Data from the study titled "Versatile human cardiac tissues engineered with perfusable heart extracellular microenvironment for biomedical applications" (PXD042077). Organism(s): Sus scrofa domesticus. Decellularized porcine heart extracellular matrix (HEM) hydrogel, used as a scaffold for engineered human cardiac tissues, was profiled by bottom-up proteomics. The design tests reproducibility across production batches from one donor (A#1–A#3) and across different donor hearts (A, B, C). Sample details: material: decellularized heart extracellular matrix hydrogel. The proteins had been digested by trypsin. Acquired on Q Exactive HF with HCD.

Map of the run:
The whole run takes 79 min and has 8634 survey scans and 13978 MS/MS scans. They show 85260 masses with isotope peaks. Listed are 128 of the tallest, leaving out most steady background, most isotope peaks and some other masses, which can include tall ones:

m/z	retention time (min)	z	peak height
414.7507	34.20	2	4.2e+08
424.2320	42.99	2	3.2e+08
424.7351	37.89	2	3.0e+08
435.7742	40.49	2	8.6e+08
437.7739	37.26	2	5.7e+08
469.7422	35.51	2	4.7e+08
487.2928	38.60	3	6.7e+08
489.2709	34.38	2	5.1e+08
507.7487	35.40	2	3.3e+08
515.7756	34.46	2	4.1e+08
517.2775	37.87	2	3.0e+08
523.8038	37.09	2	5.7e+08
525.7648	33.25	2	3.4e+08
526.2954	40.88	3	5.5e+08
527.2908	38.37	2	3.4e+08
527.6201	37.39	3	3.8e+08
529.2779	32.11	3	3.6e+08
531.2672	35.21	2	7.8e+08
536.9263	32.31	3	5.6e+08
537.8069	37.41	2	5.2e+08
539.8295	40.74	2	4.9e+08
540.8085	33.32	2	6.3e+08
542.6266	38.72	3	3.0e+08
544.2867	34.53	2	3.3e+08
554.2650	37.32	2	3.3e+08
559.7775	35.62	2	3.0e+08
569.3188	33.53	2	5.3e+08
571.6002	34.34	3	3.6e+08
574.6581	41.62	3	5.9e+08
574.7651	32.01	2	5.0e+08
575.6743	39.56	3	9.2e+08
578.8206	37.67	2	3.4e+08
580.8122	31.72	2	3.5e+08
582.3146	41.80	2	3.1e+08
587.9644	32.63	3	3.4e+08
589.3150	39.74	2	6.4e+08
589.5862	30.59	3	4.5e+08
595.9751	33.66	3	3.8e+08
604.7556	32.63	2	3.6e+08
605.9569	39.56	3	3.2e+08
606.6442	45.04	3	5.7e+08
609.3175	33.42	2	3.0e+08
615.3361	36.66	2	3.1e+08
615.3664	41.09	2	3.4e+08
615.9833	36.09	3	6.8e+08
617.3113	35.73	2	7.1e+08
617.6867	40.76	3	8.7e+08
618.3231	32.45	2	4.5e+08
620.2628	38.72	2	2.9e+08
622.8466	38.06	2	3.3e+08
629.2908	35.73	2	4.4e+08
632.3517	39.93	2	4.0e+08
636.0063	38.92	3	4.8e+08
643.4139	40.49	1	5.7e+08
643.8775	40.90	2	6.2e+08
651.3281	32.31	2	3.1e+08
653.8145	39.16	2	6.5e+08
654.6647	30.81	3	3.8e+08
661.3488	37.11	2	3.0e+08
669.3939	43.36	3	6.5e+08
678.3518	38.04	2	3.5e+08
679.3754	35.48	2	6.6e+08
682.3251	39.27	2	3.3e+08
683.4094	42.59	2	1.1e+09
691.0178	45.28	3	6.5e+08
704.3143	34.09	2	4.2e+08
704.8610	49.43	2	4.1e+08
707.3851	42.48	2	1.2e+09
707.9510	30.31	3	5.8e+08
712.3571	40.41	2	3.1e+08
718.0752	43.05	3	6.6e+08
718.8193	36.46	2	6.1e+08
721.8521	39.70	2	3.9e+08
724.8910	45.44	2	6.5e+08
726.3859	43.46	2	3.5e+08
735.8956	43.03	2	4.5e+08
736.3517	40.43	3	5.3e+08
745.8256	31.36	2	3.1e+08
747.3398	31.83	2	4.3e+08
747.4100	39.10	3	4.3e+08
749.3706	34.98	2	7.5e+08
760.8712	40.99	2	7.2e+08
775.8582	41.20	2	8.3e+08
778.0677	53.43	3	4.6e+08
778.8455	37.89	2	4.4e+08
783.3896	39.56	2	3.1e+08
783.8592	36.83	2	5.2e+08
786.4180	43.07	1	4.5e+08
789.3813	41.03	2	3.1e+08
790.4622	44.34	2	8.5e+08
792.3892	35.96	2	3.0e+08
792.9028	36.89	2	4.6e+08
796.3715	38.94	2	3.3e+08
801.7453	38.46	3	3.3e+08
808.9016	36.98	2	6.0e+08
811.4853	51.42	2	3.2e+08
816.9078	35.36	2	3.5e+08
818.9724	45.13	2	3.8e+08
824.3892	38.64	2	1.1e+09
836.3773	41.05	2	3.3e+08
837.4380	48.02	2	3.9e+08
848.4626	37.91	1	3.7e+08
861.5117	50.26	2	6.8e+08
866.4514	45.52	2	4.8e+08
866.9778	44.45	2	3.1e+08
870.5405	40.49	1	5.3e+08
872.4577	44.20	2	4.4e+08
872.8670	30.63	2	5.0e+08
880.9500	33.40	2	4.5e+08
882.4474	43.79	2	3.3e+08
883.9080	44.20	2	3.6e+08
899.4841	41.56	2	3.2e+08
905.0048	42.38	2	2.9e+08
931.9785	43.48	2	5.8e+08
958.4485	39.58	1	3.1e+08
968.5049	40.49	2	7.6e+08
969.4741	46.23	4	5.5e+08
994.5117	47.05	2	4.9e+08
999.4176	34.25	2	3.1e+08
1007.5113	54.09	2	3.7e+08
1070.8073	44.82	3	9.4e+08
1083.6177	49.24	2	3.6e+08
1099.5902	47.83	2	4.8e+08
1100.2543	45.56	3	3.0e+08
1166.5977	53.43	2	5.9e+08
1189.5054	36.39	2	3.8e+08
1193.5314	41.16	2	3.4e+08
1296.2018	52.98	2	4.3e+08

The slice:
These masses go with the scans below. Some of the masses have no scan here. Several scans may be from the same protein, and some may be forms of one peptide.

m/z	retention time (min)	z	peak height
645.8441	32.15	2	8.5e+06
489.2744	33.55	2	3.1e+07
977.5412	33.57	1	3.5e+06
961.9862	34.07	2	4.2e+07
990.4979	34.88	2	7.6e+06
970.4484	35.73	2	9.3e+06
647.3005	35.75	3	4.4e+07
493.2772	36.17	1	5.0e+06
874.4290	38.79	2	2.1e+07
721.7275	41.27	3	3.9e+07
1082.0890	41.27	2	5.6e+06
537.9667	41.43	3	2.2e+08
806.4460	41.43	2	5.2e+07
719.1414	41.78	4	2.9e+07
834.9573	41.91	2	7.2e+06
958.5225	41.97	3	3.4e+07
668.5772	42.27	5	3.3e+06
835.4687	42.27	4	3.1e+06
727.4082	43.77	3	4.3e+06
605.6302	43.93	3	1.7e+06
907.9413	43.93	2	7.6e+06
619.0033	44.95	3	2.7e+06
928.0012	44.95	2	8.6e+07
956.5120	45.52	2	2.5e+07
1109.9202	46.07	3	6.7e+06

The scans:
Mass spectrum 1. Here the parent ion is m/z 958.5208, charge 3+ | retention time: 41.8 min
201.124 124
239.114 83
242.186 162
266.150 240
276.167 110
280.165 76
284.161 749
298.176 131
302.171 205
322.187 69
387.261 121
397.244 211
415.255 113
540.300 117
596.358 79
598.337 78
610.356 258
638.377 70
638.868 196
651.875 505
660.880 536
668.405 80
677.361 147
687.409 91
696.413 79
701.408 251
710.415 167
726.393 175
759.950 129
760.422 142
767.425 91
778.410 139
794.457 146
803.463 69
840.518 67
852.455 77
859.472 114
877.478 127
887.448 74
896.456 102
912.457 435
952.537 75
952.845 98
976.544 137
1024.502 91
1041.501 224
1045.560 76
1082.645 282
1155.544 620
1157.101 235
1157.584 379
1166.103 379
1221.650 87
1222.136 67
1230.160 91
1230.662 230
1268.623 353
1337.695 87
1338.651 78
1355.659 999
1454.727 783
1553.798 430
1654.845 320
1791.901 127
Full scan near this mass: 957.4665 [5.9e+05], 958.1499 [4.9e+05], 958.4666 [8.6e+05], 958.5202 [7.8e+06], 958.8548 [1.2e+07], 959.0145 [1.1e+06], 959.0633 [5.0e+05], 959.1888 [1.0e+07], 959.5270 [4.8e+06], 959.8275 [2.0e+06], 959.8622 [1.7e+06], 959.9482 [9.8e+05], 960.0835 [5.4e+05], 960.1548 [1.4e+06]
Leading candidate: VTTLKPTVLEHTVVSLNEGEQYLFR
Confidence in the match: 99%
From: Titin (A0A8D0P1X1)
Assigned peaks: 322.19 y2, 598.34 y4, 726.39 y5, 912.46 y7, 1041.50 y8, 1155.54 y9, 1268.62 y10, 1355.66 y11, 1454.73 y12, 1553.80 y13, 1654.85 y14, 1791.90 y15, 896.46 y15 2+, 1166.10 y20 2+, 1230.16 y21 2+, 201.12 b2, 302.17 b3, 415.26 b4, 840.52 b8, 1082.65 b10, 610.36 b11 2+, 660.88 b12 2+, 710.42 b13 2+, 759.95 b14 2+, 803.46 b15 2+, 887.45 y15-H2O 2+, 1157.10 y20-H2O 2+, 1157.58 y20-NH3 2+, 284.16 b3-H2O, 397.24 b4-H2O, 651.88 b12-H2O 2+, 701.41 b13-H2O 2+, 794.46 b15-H2O 2+, 387.26 a4, 952.85 p-NH3 3+, 239.11 int(HT), 242.19 int(LK), 280.17 int(PTV-H2O), 298.18 int(PTV), 540.30 int(PTVLE), 677.36 int(PTVLEH), 1230.66 y21 2+ isotope

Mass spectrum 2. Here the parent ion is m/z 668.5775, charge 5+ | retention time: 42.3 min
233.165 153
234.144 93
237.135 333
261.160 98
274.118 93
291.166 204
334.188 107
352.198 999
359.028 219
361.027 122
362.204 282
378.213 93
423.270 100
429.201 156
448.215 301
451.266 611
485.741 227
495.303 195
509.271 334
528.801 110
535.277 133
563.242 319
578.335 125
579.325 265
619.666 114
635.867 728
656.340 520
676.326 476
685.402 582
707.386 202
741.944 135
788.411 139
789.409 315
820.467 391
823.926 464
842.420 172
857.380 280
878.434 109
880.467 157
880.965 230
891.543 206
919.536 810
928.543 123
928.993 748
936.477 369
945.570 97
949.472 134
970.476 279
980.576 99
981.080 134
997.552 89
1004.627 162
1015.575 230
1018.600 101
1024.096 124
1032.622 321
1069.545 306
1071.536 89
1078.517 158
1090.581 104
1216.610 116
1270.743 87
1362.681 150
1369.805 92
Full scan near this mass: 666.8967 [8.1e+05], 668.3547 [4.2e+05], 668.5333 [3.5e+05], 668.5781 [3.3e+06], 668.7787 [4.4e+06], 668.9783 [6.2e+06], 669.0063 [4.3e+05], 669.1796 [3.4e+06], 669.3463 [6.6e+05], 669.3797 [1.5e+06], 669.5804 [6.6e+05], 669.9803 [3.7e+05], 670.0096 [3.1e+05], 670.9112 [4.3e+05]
Leading candidate: TIHVPAGRPVELVIPIAGRPPPAASWFFAGSK
Confidence in the match: 99%
From: Titin (A0A8D0P1X1)
Assigned peaks: 234.14 y2, 291.17 y3, 362.20 y4, 509.27 y5, 656.34 y6, 842.42 y7, 1071.54 y10, 1362.68 y13, 788.41 y15 2+, 823.93 y16 2+, 880.47 y17 2+, 928.99 y18 2+, 619.67 y18 3+, 352.20 b3, 451.27 b4, 579.33 b11 2+, 635.87 b12 2+, 1369.81 b13, 685.40 b13 2+, 741.94 b14 2+, 334.19 b3-H2O, 980.58 b19-NH3 2+, 423.27 a4, 237.14 int(HV), 274.12 int(SW), 495.30 int(PIAGR), 880.97 y17 2+ isotope, 981.08 b19-NH3 2+ isotope

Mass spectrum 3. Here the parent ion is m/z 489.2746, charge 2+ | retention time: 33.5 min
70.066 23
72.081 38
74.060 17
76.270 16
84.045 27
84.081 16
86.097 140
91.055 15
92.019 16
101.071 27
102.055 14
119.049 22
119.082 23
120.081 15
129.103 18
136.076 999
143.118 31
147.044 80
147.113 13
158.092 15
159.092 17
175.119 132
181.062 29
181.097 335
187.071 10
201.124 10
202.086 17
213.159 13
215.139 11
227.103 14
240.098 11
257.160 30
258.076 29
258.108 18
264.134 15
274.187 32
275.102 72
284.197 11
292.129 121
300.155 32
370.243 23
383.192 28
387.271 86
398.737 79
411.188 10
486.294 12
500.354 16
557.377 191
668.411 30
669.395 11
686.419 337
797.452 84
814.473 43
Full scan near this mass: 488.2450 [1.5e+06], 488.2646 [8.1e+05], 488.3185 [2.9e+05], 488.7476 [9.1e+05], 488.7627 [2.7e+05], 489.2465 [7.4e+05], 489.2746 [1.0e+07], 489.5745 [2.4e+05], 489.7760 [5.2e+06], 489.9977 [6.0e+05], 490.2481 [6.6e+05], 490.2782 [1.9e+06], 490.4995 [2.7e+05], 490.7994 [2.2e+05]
Leading candidate: YQEGILVR
Confidence in the match: 99%
From: Titin (A0A8D0P1X1)
Assigned peaks: 175.12 y1, 274.19 y2, 387.27 y3, 500.35 y4, 557.38 y5, 686.42 y6, 814.47 y7, 292.13 b2, 158.09 y1-NH3, 257.16 y2-NH3, 370.24 y3-NH3, 668.41 y6-H2O, 669.40 y6-NH3, 797.45 y7-NH3, 398.74 y7-H2O 2+, 275.10 b2-NH3, 264.13 a2, 187.07 int(EG), 213.16 int(LV), 240.10 int(QE-H2O), 258.11 int(QE), 284.20 int(GIL), 300.16 int(EGI), 72.08 imm(V), 84.05 imm(E-H2O), 86.10 imm(L/I), 101.07 imm(Q), 102.06 imm(E), 136.08 imm(Y)

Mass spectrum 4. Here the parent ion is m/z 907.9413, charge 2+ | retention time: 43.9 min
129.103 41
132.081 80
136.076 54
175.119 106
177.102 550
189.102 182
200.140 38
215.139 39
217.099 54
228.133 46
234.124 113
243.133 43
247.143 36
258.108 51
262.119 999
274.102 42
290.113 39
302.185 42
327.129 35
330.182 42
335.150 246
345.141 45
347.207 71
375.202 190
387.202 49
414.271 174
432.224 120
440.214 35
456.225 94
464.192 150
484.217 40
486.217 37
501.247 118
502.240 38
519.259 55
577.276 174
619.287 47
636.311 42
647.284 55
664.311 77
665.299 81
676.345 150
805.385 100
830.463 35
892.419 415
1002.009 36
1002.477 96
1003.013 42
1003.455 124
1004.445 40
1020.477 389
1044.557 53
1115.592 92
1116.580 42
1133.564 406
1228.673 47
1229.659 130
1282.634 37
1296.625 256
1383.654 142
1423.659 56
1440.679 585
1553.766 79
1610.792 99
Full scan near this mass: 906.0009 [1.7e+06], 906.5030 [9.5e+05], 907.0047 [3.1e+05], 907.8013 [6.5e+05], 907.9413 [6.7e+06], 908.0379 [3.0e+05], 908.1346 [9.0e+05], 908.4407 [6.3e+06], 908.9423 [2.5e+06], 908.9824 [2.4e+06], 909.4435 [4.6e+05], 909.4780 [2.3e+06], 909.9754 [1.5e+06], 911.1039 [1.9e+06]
Leading candidate: (+57.02)-FGIGSYLQSEVIEC(+57.02)R
Confidence in the match: 85%
From: Titin (A0A8D0P1X1)
Assigned peaks: 175.12 y1, 335.15 y2, 464.19 y3, 577.28 y4, 676.35 y5, 805.39 y6, 892.42 y7, 1020.48 y8, 1133.56 y9, 1296.63 y10, 1383.65 y11, 1440.68 y12, 1553.77 y13, 1610.79 y14, 262.12 b2, 375.20 b3, 432.22 b4, 519.26 b5, 1002.48 y8-H2O, 1003.46 y8-NH3, 1423.66 y12-NH3, 501.25 b5-H2O, 664.31 b6-H2O, 177.10 a1, 234.12 a2, 347.21 a3, 215.14 int(IE-CO), 228.13 int(GIG), 243.13 int(IE), 327.13 int(QSE-H2O), 345.14 int(QSE), 136.08 imm(Y)

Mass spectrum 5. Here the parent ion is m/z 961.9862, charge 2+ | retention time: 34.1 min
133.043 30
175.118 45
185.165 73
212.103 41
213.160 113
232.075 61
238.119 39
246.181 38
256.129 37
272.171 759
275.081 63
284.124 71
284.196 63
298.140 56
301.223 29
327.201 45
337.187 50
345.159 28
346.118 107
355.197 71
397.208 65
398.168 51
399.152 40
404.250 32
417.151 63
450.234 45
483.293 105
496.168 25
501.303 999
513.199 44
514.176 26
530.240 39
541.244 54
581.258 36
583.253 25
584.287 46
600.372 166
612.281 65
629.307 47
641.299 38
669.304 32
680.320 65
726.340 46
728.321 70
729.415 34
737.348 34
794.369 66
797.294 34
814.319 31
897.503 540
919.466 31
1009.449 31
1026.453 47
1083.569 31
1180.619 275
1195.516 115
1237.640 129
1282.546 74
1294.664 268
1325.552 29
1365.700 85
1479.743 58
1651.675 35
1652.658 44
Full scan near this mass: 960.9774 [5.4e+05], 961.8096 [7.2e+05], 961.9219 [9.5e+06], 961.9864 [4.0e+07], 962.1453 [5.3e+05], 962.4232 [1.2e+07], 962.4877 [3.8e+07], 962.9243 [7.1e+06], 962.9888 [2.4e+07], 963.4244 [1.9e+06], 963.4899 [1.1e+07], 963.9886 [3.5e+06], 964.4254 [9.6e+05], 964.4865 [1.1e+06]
Leading candidate: VLAC(+57.02)NAGGPGEPAEVPGTVK
Confidence in the match: 99%
From: Titin (A0A8D0P1X1)
Assigned peaks: 246.18 y2, 404.25 y4, 501.30 y5, 600.37 y6, 729.42 y7, 897.50 y9, 1083.57 y11, 1180.62 y12, 1237.64 y13, 1294.66 y14, 1365.70 y15, 1479.74 y16, 213.16 b2, 284.20 b3, 629.31 b6, 483.29 y5-H2O, 541.24 b5-NH3, 612.28 b6-NH3, 669.30 b7-NH3, 1009.45 b11-NH3, 185.17 a2, 212.10 int(GGP), 232.08 int(AC(+57.02)), 238.12 int(PGT-H2O), 256.13 int(PGT), 275.08 int(C(+57.02)N), 284.12 int(PGE), 298.14 int(EPA), 345.16 int(LAC(+57.02)), 346.12 int(AC(+57.02)N), 355.20 int(VPGT), 397.21 int(PAEV), 417.15 int(AC(+57.02)NA), 581.26 int(PGEPAE), 133.04 imm(C(cam))

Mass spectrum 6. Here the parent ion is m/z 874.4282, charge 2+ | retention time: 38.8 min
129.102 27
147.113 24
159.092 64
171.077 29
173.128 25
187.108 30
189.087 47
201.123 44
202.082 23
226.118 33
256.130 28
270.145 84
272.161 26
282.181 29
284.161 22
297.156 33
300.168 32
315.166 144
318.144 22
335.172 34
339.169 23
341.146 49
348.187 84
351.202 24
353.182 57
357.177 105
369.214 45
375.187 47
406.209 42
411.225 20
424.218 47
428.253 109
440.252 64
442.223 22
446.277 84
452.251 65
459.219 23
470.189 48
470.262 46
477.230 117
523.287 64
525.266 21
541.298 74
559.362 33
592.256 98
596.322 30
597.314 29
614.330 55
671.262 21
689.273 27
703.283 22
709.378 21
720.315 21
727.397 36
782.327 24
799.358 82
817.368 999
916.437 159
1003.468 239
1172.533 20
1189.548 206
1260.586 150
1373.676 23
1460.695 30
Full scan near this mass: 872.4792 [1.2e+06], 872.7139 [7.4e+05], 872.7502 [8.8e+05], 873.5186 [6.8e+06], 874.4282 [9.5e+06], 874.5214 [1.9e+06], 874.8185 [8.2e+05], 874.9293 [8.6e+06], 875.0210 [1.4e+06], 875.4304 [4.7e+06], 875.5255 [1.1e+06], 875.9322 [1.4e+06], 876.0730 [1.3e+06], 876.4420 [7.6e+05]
Leading candidate: TSVSLAWSVPQDEGGSK
Confidence in the match: 99%
From: Titin (A0A8D0P1X1)
Assigned peaks: 147.11 y1, 348.19 y4, 477.23 y5, 592.26 y6, 720.32 y7, 817.37 y8, 916.44 y9, 1003.47 y10, 1189.55 y11, 1260.59 y12, 1373.68 y13, 1460.70 y14, 189.09 b2, 375.19 b4, 129.10 y1-H2O, 459.22 y5-H2O, 703.28 y7-NH3, 799.36 y8-H2O, 171.08 b2-H2O, 270.15 b3-H2O, 357.18 b4-H2O, 470.26 b5-H2O, 541.30 b6-H2O, 173.13 int(SL-CO), 187.11 int(SV), 201.12 int(SL), 202.08 int(GGS), 226.12 int(PQ), 272.16 int(SLA), 284.16 int(SVP), 341.15 int(PQD), 470.19 int(PQDE), 159.09 imm(W)

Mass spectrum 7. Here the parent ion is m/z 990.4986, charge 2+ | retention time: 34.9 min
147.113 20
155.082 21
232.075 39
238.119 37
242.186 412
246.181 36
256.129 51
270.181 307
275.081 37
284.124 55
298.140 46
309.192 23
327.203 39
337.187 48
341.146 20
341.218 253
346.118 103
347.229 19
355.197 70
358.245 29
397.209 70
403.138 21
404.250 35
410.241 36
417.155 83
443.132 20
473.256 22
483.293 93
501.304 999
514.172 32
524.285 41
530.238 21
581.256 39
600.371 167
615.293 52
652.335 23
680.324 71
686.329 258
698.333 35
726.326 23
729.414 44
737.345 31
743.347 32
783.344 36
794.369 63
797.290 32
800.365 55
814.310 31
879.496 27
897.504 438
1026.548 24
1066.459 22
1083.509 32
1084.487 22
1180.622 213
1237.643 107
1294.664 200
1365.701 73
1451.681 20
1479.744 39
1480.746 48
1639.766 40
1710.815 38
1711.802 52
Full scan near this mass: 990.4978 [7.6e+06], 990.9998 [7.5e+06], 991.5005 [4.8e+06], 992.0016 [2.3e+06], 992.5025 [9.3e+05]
Compared with scan 5, the neutral mass is about 57.02 Da heavier. The peaks in common include scan 5's y6, y7, y9, y12, y13, y14, y15 and y16. Moved by the same mass: that scan's b2 to 270.18, b3 to 341.22, b6 to 686.33.
Leading candidate: (+57.02)-VLAC(+57.02)NAGGPGEPAEVPGTVK
Confidence in the match: 70%
From: Titin (A0A8D0P1X1), if the peptide is right
Assigned peaks: 147.11 y1, 246.18 y2, 347.23 y3, 404.25 y4, 501.30 y5, 600.37 y6, 729.41 y7, 897.50 y9, 1026.55 y10, 1180.62 y12, 1237.64 y13, 1294.66 y14, 1365.70 y15, 1479.74 y16, 1639.77 y17, 1710.82 y18, 270.18 b2, 341.22 b3, 615.29 b5, 686.33 b6, 743.35 b7, 800.37 b8, 483.29 y5-H2O, 879.50 y9-H2O, 726.33 b7-NH3, 783.34 b8-NH3, 1066.46 b11-NH3, 242.19 a2, 155.08 int(GP), 232.08 int(AC(+57.02)), 238.12 int(PGT-H2O), 256.13 int(PGT), 275.08 int(C(+57.02)N), 284.12 int(PGE), 298.14 int(EPA), 341.15 int(GPGE), 346.12 int(AC(+57.02)N), 355.20 int(VPGT), 397.21 int(PAEV), 403.14 int(C(+57.02)NAG), 417.16 int(AC(+57.02)NA), 581.26 int(PGEPAE), 1480.75 y16 isotope

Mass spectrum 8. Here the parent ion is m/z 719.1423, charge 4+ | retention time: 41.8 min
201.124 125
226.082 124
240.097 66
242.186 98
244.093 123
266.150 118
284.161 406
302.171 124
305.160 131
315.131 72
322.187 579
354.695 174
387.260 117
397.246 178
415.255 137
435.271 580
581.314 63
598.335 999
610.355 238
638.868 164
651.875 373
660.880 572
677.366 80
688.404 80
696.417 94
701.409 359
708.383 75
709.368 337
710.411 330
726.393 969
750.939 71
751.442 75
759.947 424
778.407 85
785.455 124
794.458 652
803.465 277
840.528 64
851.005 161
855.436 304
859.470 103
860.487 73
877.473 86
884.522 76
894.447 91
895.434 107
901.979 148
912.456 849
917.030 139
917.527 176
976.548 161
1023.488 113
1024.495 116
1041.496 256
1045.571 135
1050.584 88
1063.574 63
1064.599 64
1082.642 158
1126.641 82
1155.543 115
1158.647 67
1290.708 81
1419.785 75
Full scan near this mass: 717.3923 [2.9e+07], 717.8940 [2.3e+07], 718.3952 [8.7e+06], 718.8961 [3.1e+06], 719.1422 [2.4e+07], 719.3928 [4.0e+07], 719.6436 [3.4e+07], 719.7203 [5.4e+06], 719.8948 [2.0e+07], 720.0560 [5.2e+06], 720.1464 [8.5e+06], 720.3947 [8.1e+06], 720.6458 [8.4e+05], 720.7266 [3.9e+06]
The same neutral mass as scan 1, at another charge and at about the same time. The peaks in common include scan 1's b14 2+, b15 2+, y2, y4, y5, y7, y8 and y9.
Leading candidate: VTTLKPTVLEHTVVSLNEGEQYLFR
Confidence in the match: 99%
From: Titin (A0A8D0P1X1)
Assigned peaks: 322.19 y2, 435.27 y3, 598.34 y4, 726.39 y5, 855.44 y6, 912.46 y7, 1041.50 y8, 1155.54 y9, 201.12 b2, 302.17 b3, 415.26 b4, 1082.64 b10, 610.36 b11 2+, 660.88 b12 2+, 710.41 b13 2+, 759.95 b14 2+, 803.47 b15 2+, 917.03 b17 2+, 305.16 y2-NH3, 581.31 y4-NH3, 709.37 y5-NH3, 894.45 y7-H2O, 895.43 y7-NH3, 1023.49 y8-H2O, 284.16 b3-H2O, 397.25 b4-H2O, 651.88 b12-H2O 2+, 701.41 b13-H2O 2+, 750.94 b14-H2O 2+, 794.46 b15-H2O 2+, 851.01 b16-H2O 2+, 387.26 a4, 226.08 int(NE-H2O), 242.19 int(LK), 244.09 int(NE), 315.13 int(GEQ), 677.37 int(PTVLEH), 751.44 b14-H2O 2+ isotope, 917.53 b17 2+ isotope, 1024.50 y8-H2O isotope

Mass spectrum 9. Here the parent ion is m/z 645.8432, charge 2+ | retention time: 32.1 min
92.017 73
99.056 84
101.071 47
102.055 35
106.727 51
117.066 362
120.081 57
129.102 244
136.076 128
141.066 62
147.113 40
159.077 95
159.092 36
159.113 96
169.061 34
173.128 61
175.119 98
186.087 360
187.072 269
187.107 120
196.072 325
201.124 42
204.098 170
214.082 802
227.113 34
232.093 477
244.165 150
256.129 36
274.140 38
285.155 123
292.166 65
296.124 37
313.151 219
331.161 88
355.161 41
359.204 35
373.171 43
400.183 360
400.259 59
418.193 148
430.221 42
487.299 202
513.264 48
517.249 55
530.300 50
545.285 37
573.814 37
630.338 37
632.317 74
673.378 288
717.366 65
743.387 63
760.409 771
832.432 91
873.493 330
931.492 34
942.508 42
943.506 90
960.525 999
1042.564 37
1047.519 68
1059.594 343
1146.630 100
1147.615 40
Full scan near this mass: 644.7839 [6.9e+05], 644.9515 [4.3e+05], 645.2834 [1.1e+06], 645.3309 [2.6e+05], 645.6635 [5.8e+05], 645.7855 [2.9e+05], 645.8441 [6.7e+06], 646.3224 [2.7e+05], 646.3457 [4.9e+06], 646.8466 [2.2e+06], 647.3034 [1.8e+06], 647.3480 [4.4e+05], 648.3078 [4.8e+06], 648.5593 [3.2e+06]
Leading candidate: (+57.02)-SSVSLSWSRPK
Confidence in the match: 85%
From: Titin (A0A8D0P1X1)
Assigned peaks: 147.11 y1, 244.17 y2, 487.30 y4, 673.38 y5, 760.41 y6, 873.49 y7, 960.53 y8, 1059.59 y9, 530.30 y9 2+, 1146.63 y10, 573.81 y10 2+, 232.09 b2, 331.16 b3, 418.19 b4, 1047.52 b9, 129.10 y1-H2O, 743.39 y6-NH3, 942.51 y8-H2O, 943.51 y8-NH3, 1042.56 y9-NH3, 214.08 b2-H2O, 313.15 b3-H2O, 400.18 b4-H2O, 513.26 b5-H2O, 117.07 a1, 204.10 a2, 159.11 int(SV-CO), 173.13 int(SL-CO), 187.11 int(SV), 201.12 int(SL), 256.13 int(SVS-H2O), 274.14 int(SVS), 430.22 int(WSR), 517.25 int(SWSR), 159.09 imm(W)

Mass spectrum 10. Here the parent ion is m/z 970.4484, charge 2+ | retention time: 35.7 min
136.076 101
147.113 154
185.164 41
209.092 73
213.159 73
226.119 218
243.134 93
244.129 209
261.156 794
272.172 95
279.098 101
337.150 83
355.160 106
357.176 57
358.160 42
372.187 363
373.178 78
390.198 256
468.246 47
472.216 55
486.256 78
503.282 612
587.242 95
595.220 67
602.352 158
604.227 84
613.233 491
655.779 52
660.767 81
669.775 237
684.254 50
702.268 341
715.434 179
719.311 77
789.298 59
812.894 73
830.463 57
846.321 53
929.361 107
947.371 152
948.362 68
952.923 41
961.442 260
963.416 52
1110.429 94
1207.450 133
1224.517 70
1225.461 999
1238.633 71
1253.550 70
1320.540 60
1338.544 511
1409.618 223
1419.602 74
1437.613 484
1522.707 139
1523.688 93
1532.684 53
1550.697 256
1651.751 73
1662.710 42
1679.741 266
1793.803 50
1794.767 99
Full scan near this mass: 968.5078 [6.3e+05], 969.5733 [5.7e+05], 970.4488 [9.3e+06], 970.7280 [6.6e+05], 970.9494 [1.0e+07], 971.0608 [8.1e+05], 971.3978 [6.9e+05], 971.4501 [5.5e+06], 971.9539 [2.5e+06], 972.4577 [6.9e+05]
Leading candidate: EADRDDSGTYDLVLENK
Confidence in the match: 99%
From: Titin (A0A8D0P1X1)
Assigned peaks: 147.11 y1, 261.16 y2, 390.20 y3, 503.28 y4, 602.35 y5, 715.43 y6, 830.46 y7, 1238.63 y11, 812.89 y14 2+, 472.22 b4, 587.24 b5, 702.27 b6, 789.30 b7, 846.32 b8, 947.37 b9, 1110.43 b10, 1225.46 b11, 613.23 b11 2+, 1338.54 b12, 669.78 b12 2+, 1437.61 b13, 719.31 b13 2+, 1550.70 b14, 1679.74 b15, 244.13 y2-NH3, 372.19 y3-H2O, 486.26 y4-NH3, 684.25 b6-H2O, 929.36 b9-H2O, 1207.45 b11-H2O, 604.23 b11-H2O 2+, 1320.54 b12-H2O, 660.77 b12-H2O 2+, 1419.60 b13-H2O, 1532.68 b14-H2O, 1662.71 b15-NH3, 1409.62 a13, 1522.71 a14, 1651.75 a15, 961.44 p-H2O 2+, 185.16 int(LV-CO), 213.16 int(LV), 243.13 int(LE), 279.10 int(YD), 357.18 int(LEN), 136.08 imm(Y)

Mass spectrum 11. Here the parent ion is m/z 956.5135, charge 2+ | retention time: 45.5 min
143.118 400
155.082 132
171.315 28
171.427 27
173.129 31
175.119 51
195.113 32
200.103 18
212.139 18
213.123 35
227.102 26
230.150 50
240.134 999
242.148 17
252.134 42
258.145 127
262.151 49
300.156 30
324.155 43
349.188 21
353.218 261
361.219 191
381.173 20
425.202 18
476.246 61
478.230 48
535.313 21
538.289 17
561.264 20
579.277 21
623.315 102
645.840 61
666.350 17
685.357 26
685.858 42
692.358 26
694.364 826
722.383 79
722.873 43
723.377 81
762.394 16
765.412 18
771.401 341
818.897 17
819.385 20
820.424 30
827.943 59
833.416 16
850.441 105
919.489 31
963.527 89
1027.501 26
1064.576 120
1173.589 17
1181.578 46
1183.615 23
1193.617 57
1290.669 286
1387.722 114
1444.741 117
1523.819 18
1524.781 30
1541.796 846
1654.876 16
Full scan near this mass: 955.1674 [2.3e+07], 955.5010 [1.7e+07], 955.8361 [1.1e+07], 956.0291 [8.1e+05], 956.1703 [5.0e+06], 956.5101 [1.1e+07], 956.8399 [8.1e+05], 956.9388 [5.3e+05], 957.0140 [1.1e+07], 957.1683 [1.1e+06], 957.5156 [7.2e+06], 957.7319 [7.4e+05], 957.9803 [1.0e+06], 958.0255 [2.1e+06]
Leading candidate: (+57.02)-ISIPGPPETLQVFDVSR
Confidence in the match: 65%
From: Titin (A0A8D0P1X1), if the peptide is right
Assigned peaks: 175.12 y1, 262.15 y2, 361.22 y3, 476.25 y4, 623.32 y5, 722.38 y6, 850.44 y7, 963.53 y8, 1064.58 y9, 1193.62 y10, 1290.67 y11, 645.84 y11 2+, 1387.72 y12, 694.36 y12 2+, 1444.74 y13, 722.87 y13 2+, 1541.80 y14, 771.40 y14 2+, 1654.88 y15, 827.94 y15 2+, 258.15 b2, 833.42 y7-NH3, 685.36 y12-H2O 2+, 685.86 y12-NH3 2+, 1524.78 y14-NH3, 762.39 y14-H2O 2+, 240.13 b2-H2O, 353.22 b3-H2O, 143.12 a1, 230.15 a2, 155.08 int(PG), 195.11 int(PP), 227.10 int(PE), 242.15 int(LQ), 252.13 int(PGP), 324.16 int(PPE), 349.19 int(PGPP), 425.20 int(PPET), 478.23 int(PGPPE), 538.29 int(PPETL), 579.28 int(PGPPET), 666.35 int(PPETLQ)

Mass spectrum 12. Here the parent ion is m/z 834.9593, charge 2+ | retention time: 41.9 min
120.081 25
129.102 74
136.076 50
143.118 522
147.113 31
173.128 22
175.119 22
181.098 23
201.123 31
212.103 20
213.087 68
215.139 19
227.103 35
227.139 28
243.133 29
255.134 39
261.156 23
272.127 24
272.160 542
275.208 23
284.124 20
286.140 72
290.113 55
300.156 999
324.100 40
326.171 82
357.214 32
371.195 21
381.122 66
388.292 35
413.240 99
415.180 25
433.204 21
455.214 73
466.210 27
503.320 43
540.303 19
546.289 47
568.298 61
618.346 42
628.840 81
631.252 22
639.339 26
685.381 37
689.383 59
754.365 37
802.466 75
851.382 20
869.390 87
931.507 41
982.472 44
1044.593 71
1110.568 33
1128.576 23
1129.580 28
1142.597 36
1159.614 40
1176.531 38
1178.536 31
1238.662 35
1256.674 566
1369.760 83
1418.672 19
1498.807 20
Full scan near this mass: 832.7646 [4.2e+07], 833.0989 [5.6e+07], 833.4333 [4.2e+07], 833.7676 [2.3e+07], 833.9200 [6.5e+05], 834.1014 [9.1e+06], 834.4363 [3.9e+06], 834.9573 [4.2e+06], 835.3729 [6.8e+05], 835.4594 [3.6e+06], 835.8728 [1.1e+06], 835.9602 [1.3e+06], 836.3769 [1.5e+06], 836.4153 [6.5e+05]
Leading candidate: (+57.02)-LEIPDLELADDLKK
Confidence in the match: 80%
From: Titin (A0A8D0P1X1), if the peptide is right
Assigned peaks: 147.11 y1, 275.21 y2, 388.29 y3, 503.32 y4, 618.35 y5, 689.38 y6, 802.47 y7, 931.51 y8, 1044.59 y9, 1159.61 y10, 1256.67 y11, 628.84 y11 2+, 1369.76 y12, 685.38 y12 2+, 1498.81 y13, 300.16 b2, 413.24 b3, 129.10 y1-H2O, 1142.60 y10-NH3, 1238.66 y11-H2O, 143.12 a1, 272.16 a2, 213.09 int(PD), 215.14 int(EI-CO), 243.13 int(EI), 326.17 int(IPD), 357.21 int(DLK), 415.18 int(LADD), 455.21 int(EIPD), 568.30 int(PDLEL), 639.34 int(PDLELA)

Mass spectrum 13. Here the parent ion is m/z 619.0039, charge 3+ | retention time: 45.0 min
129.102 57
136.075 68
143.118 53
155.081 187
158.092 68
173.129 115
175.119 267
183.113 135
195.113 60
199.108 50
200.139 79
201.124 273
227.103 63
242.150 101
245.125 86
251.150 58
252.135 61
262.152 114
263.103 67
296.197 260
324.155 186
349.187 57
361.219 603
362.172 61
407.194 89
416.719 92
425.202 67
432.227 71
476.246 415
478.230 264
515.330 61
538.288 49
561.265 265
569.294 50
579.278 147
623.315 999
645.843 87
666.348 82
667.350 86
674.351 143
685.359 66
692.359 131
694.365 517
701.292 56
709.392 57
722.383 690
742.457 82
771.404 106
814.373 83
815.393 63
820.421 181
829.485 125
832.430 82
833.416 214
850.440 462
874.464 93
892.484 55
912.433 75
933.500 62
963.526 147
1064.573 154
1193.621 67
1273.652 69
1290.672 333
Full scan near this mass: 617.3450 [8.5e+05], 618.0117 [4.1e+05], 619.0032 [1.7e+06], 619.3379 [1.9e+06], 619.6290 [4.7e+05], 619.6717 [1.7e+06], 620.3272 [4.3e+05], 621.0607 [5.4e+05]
Leading candidate: ISIPGPPETLQVFDVSR
Confidence in the match: 99%
From: Titin (A0A8D0P1X1)
Assigned peaks: 175.12 y1, 262.15 y2, 361.22 y3, 476.25 y4, 623.32 y5, 722.38 y6, 850.44 y7, 963.53 y8, 1064.57 y9, 1193.62 y10, 1290.67 y11, 645.84 y11 2+, 694.37 y12 2+, 771.40 y14 2+, 201.12 b2, 892.48 b9, 158.09 y1-NH3, 245.13 y2-NH3, 832.43 y7-H2O, 833.42 y7-NH3, 416.72 y7-H2O 2+, 1273.65 y11-NH3, 685.36 y12-H2O 2+, 183.11 b2-H2O, 296.20 b3-H2O, 874.46 b9-H2O, 173.13 a2, 155.08 int(PG), 195.11 int(PP), 199.11 int(PE-CO), 227.10 int(PE), 242.15 int(LQ), 252.14 int(PGP), 263.10 int(FD), 324.16 int(PPE), 349.19 int(PGPP), 362.17 int(VFD), 425.20 int(PPET), 478.23 int(PGPPE), 538.29 int(PPETL), 569.29 int(PETLQ), 579.28 int(PGPPET), 666.35 int(PPETLQ)

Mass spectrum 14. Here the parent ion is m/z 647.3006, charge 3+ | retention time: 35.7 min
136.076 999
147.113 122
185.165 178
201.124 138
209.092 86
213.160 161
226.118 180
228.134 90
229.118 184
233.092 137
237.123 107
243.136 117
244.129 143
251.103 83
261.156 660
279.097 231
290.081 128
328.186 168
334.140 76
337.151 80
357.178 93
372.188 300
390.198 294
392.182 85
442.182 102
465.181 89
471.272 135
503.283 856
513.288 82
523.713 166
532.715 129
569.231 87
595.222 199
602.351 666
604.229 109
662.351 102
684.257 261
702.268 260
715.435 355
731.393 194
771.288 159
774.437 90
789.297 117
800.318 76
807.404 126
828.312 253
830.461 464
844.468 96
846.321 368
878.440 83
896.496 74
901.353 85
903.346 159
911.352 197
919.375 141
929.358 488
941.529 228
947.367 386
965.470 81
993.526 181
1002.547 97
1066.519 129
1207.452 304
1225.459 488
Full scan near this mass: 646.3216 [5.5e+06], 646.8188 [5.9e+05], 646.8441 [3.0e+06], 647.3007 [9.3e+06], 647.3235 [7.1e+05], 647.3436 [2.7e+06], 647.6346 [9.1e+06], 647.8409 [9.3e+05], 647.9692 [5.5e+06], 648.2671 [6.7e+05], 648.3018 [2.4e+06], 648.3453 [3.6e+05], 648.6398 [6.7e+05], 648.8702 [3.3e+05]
The same neutral mass as scan 10, in a different charge state and at about the same time. The peaks in common include that scan's b11, y1, y2, y3, y4, y5, y6 and y7.
Leading candidate: EADRDDSGTYDLVLENK
Confidence in the match: 99%
From: Titin (A0A8D0P1X1)
Assigned peaks: 147.11 y1, 261.16 y2, 390.20 y3, 503.28 y4, 602.35 y5, 715.44 y6, 830.46 y7, 993.53 y8, 702.27 b6, 789.30 b7, 846.32 b8, 947.37 b9, 1225.46 b11, 244.13 y2-NH3, 372.19 y3-H2O, 569.23 b5-H2O, 684.26 b6-H2O, 771.29 b7-H2O, 828.31 b8-H2O, 929.36 b9-H2O, 465.18 b9-H2O 2+, 1207.45 b11-H2O, 604.23 b11-H2O 2+, 919.38 a9, 185.17 int(LV-CO), 201.12 int(DL-CO), 213.16 int(LV), 229.12 int(DL), 243.14 int(LE), 251.10 int(YD-CO), 279.10 int(YD), 328.19 int(DLV), 357.18 int(LEN), 392.18 int(YDL), 136.08 imm(Y)

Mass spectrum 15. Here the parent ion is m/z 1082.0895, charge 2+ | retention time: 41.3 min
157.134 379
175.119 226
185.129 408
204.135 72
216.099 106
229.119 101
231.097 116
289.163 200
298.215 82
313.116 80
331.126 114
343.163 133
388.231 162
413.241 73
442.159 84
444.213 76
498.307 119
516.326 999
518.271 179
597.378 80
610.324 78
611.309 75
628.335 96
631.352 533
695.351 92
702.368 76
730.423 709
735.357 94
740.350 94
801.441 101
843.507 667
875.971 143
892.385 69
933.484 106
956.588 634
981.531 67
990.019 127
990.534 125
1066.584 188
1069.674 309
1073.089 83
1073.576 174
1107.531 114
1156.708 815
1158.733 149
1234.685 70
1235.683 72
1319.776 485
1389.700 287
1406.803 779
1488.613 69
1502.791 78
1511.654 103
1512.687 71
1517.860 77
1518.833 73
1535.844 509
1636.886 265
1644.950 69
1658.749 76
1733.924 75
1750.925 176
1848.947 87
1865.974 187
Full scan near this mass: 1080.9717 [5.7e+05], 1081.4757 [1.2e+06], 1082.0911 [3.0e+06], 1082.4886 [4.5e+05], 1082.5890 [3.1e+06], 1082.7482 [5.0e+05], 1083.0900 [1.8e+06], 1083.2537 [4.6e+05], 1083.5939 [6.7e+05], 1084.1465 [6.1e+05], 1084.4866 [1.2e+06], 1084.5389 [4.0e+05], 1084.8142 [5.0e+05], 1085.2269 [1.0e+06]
Leading candidate: AIIDNTESYSLLIVDKVNR
Confidence in the match: 99%
From: Titin (A0A8D0P1X1)
Assigned peaks: 175.12 y1, 289.16 y2, 388.23 y3, 516.33 y4, 631.35 y5, 730.42 y6, 843.51 y7, 956.59 y8, 1069.67 y9, 1156.71 y10, 1319.78 y11, 1406.80 y12, 1535.84 y13, 1636.89 y14, 1750.93 y15, 875.97 y15 2+, 1865.97 y16, 933.48 y16 2+, 990.02 y17 2+, 185.13 b2, 298.22 b3, 413.24 b4, 628.34 b6, 1733.92 y15-NH3, 1848.95 y16-NH3, 610.32 b6-H2O, 611.31 b6-NH3, 740.35 b7-NH3, 157.13 a2, 1073.09 p-H2O 2+, 1073.58 p-NH3 2+, 216.10 int(NT), 229.12 int(ID), 231.10 int(TE), 313.12 int(DNT-H2O), 331.13 int(DNT), 343.16 int(IDN), 444.21 int(IDNT)

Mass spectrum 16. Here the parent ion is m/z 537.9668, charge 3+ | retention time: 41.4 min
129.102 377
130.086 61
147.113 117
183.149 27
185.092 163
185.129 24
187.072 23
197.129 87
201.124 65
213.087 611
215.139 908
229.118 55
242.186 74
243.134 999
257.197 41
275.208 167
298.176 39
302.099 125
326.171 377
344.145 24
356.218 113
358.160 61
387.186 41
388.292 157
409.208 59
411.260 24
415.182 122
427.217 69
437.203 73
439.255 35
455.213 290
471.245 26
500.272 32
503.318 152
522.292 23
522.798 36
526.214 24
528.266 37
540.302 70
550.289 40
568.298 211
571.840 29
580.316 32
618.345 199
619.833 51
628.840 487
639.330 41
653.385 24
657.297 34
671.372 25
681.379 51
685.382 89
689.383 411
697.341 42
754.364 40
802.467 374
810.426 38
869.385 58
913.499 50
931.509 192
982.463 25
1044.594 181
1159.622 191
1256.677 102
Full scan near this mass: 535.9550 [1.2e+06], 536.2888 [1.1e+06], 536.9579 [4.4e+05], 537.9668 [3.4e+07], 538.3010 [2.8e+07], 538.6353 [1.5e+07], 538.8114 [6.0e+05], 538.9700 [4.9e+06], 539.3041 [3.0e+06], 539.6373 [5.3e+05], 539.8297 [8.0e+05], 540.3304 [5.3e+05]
Leading candidate: LEIPDLELADDLKK
Confidence in the match: 99%
From: Titin (A0A8D0P1X1)
Assigned peaks: 147.11 y1, 275.21 y2, 388.29 y3, 503.32 y4, 618.35 y5, 689.38 y6, 802.47 y7, 931.51 y8, 1044.59 y9, 522.80 y9 2+, 1159.62 y10, 580.32 y10 2+, 1256.68 y11, 628.84 y11 2+, 685.38 y12 2+, 500.27 y13 3+, 243.13 b2, 356.22 b3, 568.30 b5, 681.38 b6, 810.43 b7, 129.10 y1-H2O, 130.09 y1-NH3, 257.20 y2-H2O, 671.37 y6-H2O, 913.50 y8-H2O, 619.83 y11-H2O 2+, 550.29 b5-H2O, 215.14 a2, 540.30 a5, 653.39 a6, 185.09 int(PD-CO), 185.13 int(LA), 187.07 int(AD), 201.12 int(DL-CO), 213.09 int(PD), 229.12 int(DL), 242.19 int(LK), 302.10 int(ADD), 326.17 int(IPD), 344.15 int(DDL), 358.16 int(DLE), 415.18 int(LADD), 439.26 int(IPDL), 455.21 int(EIPD), 471.25 int(DLEL)

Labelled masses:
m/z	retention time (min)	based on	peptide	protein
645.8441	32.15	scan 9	(+57.02)-SSVSLSWSRPK	Titin (A0A8D0P1X1)
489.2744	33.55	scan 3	YQEGILVR	Titin (A0A8D0P1X1)
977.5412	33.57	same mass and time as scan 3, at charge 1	YQEGILVR	Titin (A0A8D0P1X1)
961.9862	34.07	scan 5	VLAC(+57.02)NAGGPGEPAEVPGTVK	Titin (A0A8D0P1X1)
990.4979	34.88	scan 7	(+57.02)-VLAC(+57.02)NAGGPGEPAEVPGTVK (uncertain)	Titin (A0A8D0P1X1), if the peptide is right
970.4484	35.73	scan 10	EADRDDSGTYDLVLENK	Titin (A0A8D0P1X1)
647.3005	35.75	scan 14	EADRDDSGTYDLVLENK	Titin (A0A8D0P1X1)
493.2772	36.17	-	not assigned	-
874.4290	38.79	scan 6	TSVSLAWSVPQDEGGSK	Titin (A0A8D0P1X1)
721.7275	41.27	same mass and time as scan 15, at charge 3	AIIDNTESYSLLIVDKVNR	Titin (A0A8D0P1X1)
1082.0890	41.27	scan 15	AIIDNTESYSLLIVDKVNR	Titin (A0A8D0P1X1)
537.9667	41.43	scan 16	LEIPDLELADDLKK	Titin (A0A8D0P1X1)
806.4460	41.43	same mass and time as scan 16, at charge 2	LEIPDLELADDLKK	Titin (A0A8D0P1X1)
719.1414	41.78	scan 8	VTTLKPTVLEHTVVSLNEGEQYLFR	Titin (A0A8D0P1X1)
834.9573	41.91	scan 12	(+57.02)-LEIPDLELADDLKK (uncertain)	Titin (A0A8D0P1X1), if the peptide is right
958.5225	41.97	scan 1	VTTLKPTVLEHTVVSLNEGEQYLFR	Titin (A0A8D0P1X1)
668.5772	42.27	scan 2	TIHVPAGRPVELVIPIAGRPPPAASWFFAGSK	Titin (A0A8D0P1X1)
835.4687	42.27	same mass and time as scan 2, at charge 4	TIHVPAGRPVELVIPIAGRPPPAASWFFAGSK	Titin (A0A8D0P1X1)
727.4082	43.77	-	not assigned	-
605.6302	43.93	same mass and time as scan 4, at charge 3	(+57.02)-FGIGSYLQSEVIEC(+57.02)R	Titin (A0A8D0P1X1)
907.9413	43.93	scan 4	(+57.02)-FGIGSYLQSEVIEC(+57.02)R	Titin (A0A8D0P1X1)
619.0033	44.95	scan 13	ISIPGPPETLQVFDVSR	Titin (A0A8D0P1X1)
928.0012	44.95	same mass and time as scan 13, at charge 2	ISIPGPPETLQVFDVSR	Titin (A0A8D0P1X1)
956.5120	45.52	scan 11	(+57.02)-ISIPGPPETLQVFDVSR (uncertain)	Titin (A0A8D0P1X1), if the peptide is right
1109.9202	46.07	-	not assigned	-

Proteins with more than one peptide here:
- Scans 1, 2, 3, 4, 5, 6, 8, 9, 10, 13, 14, 15 and 16: 11 peptides of Titin (A0A8D0P1X1). These scans cover residues 23049-23062, 23099-23117, 23292-23316, 23355-23386, 23520-23534, 23537-23553, 23655-23671, 23715-23734, 23750-23757, 23804-23820 and 23952-23962 of its 27034 residues. Scans 7, 11 and 12 may belong here too.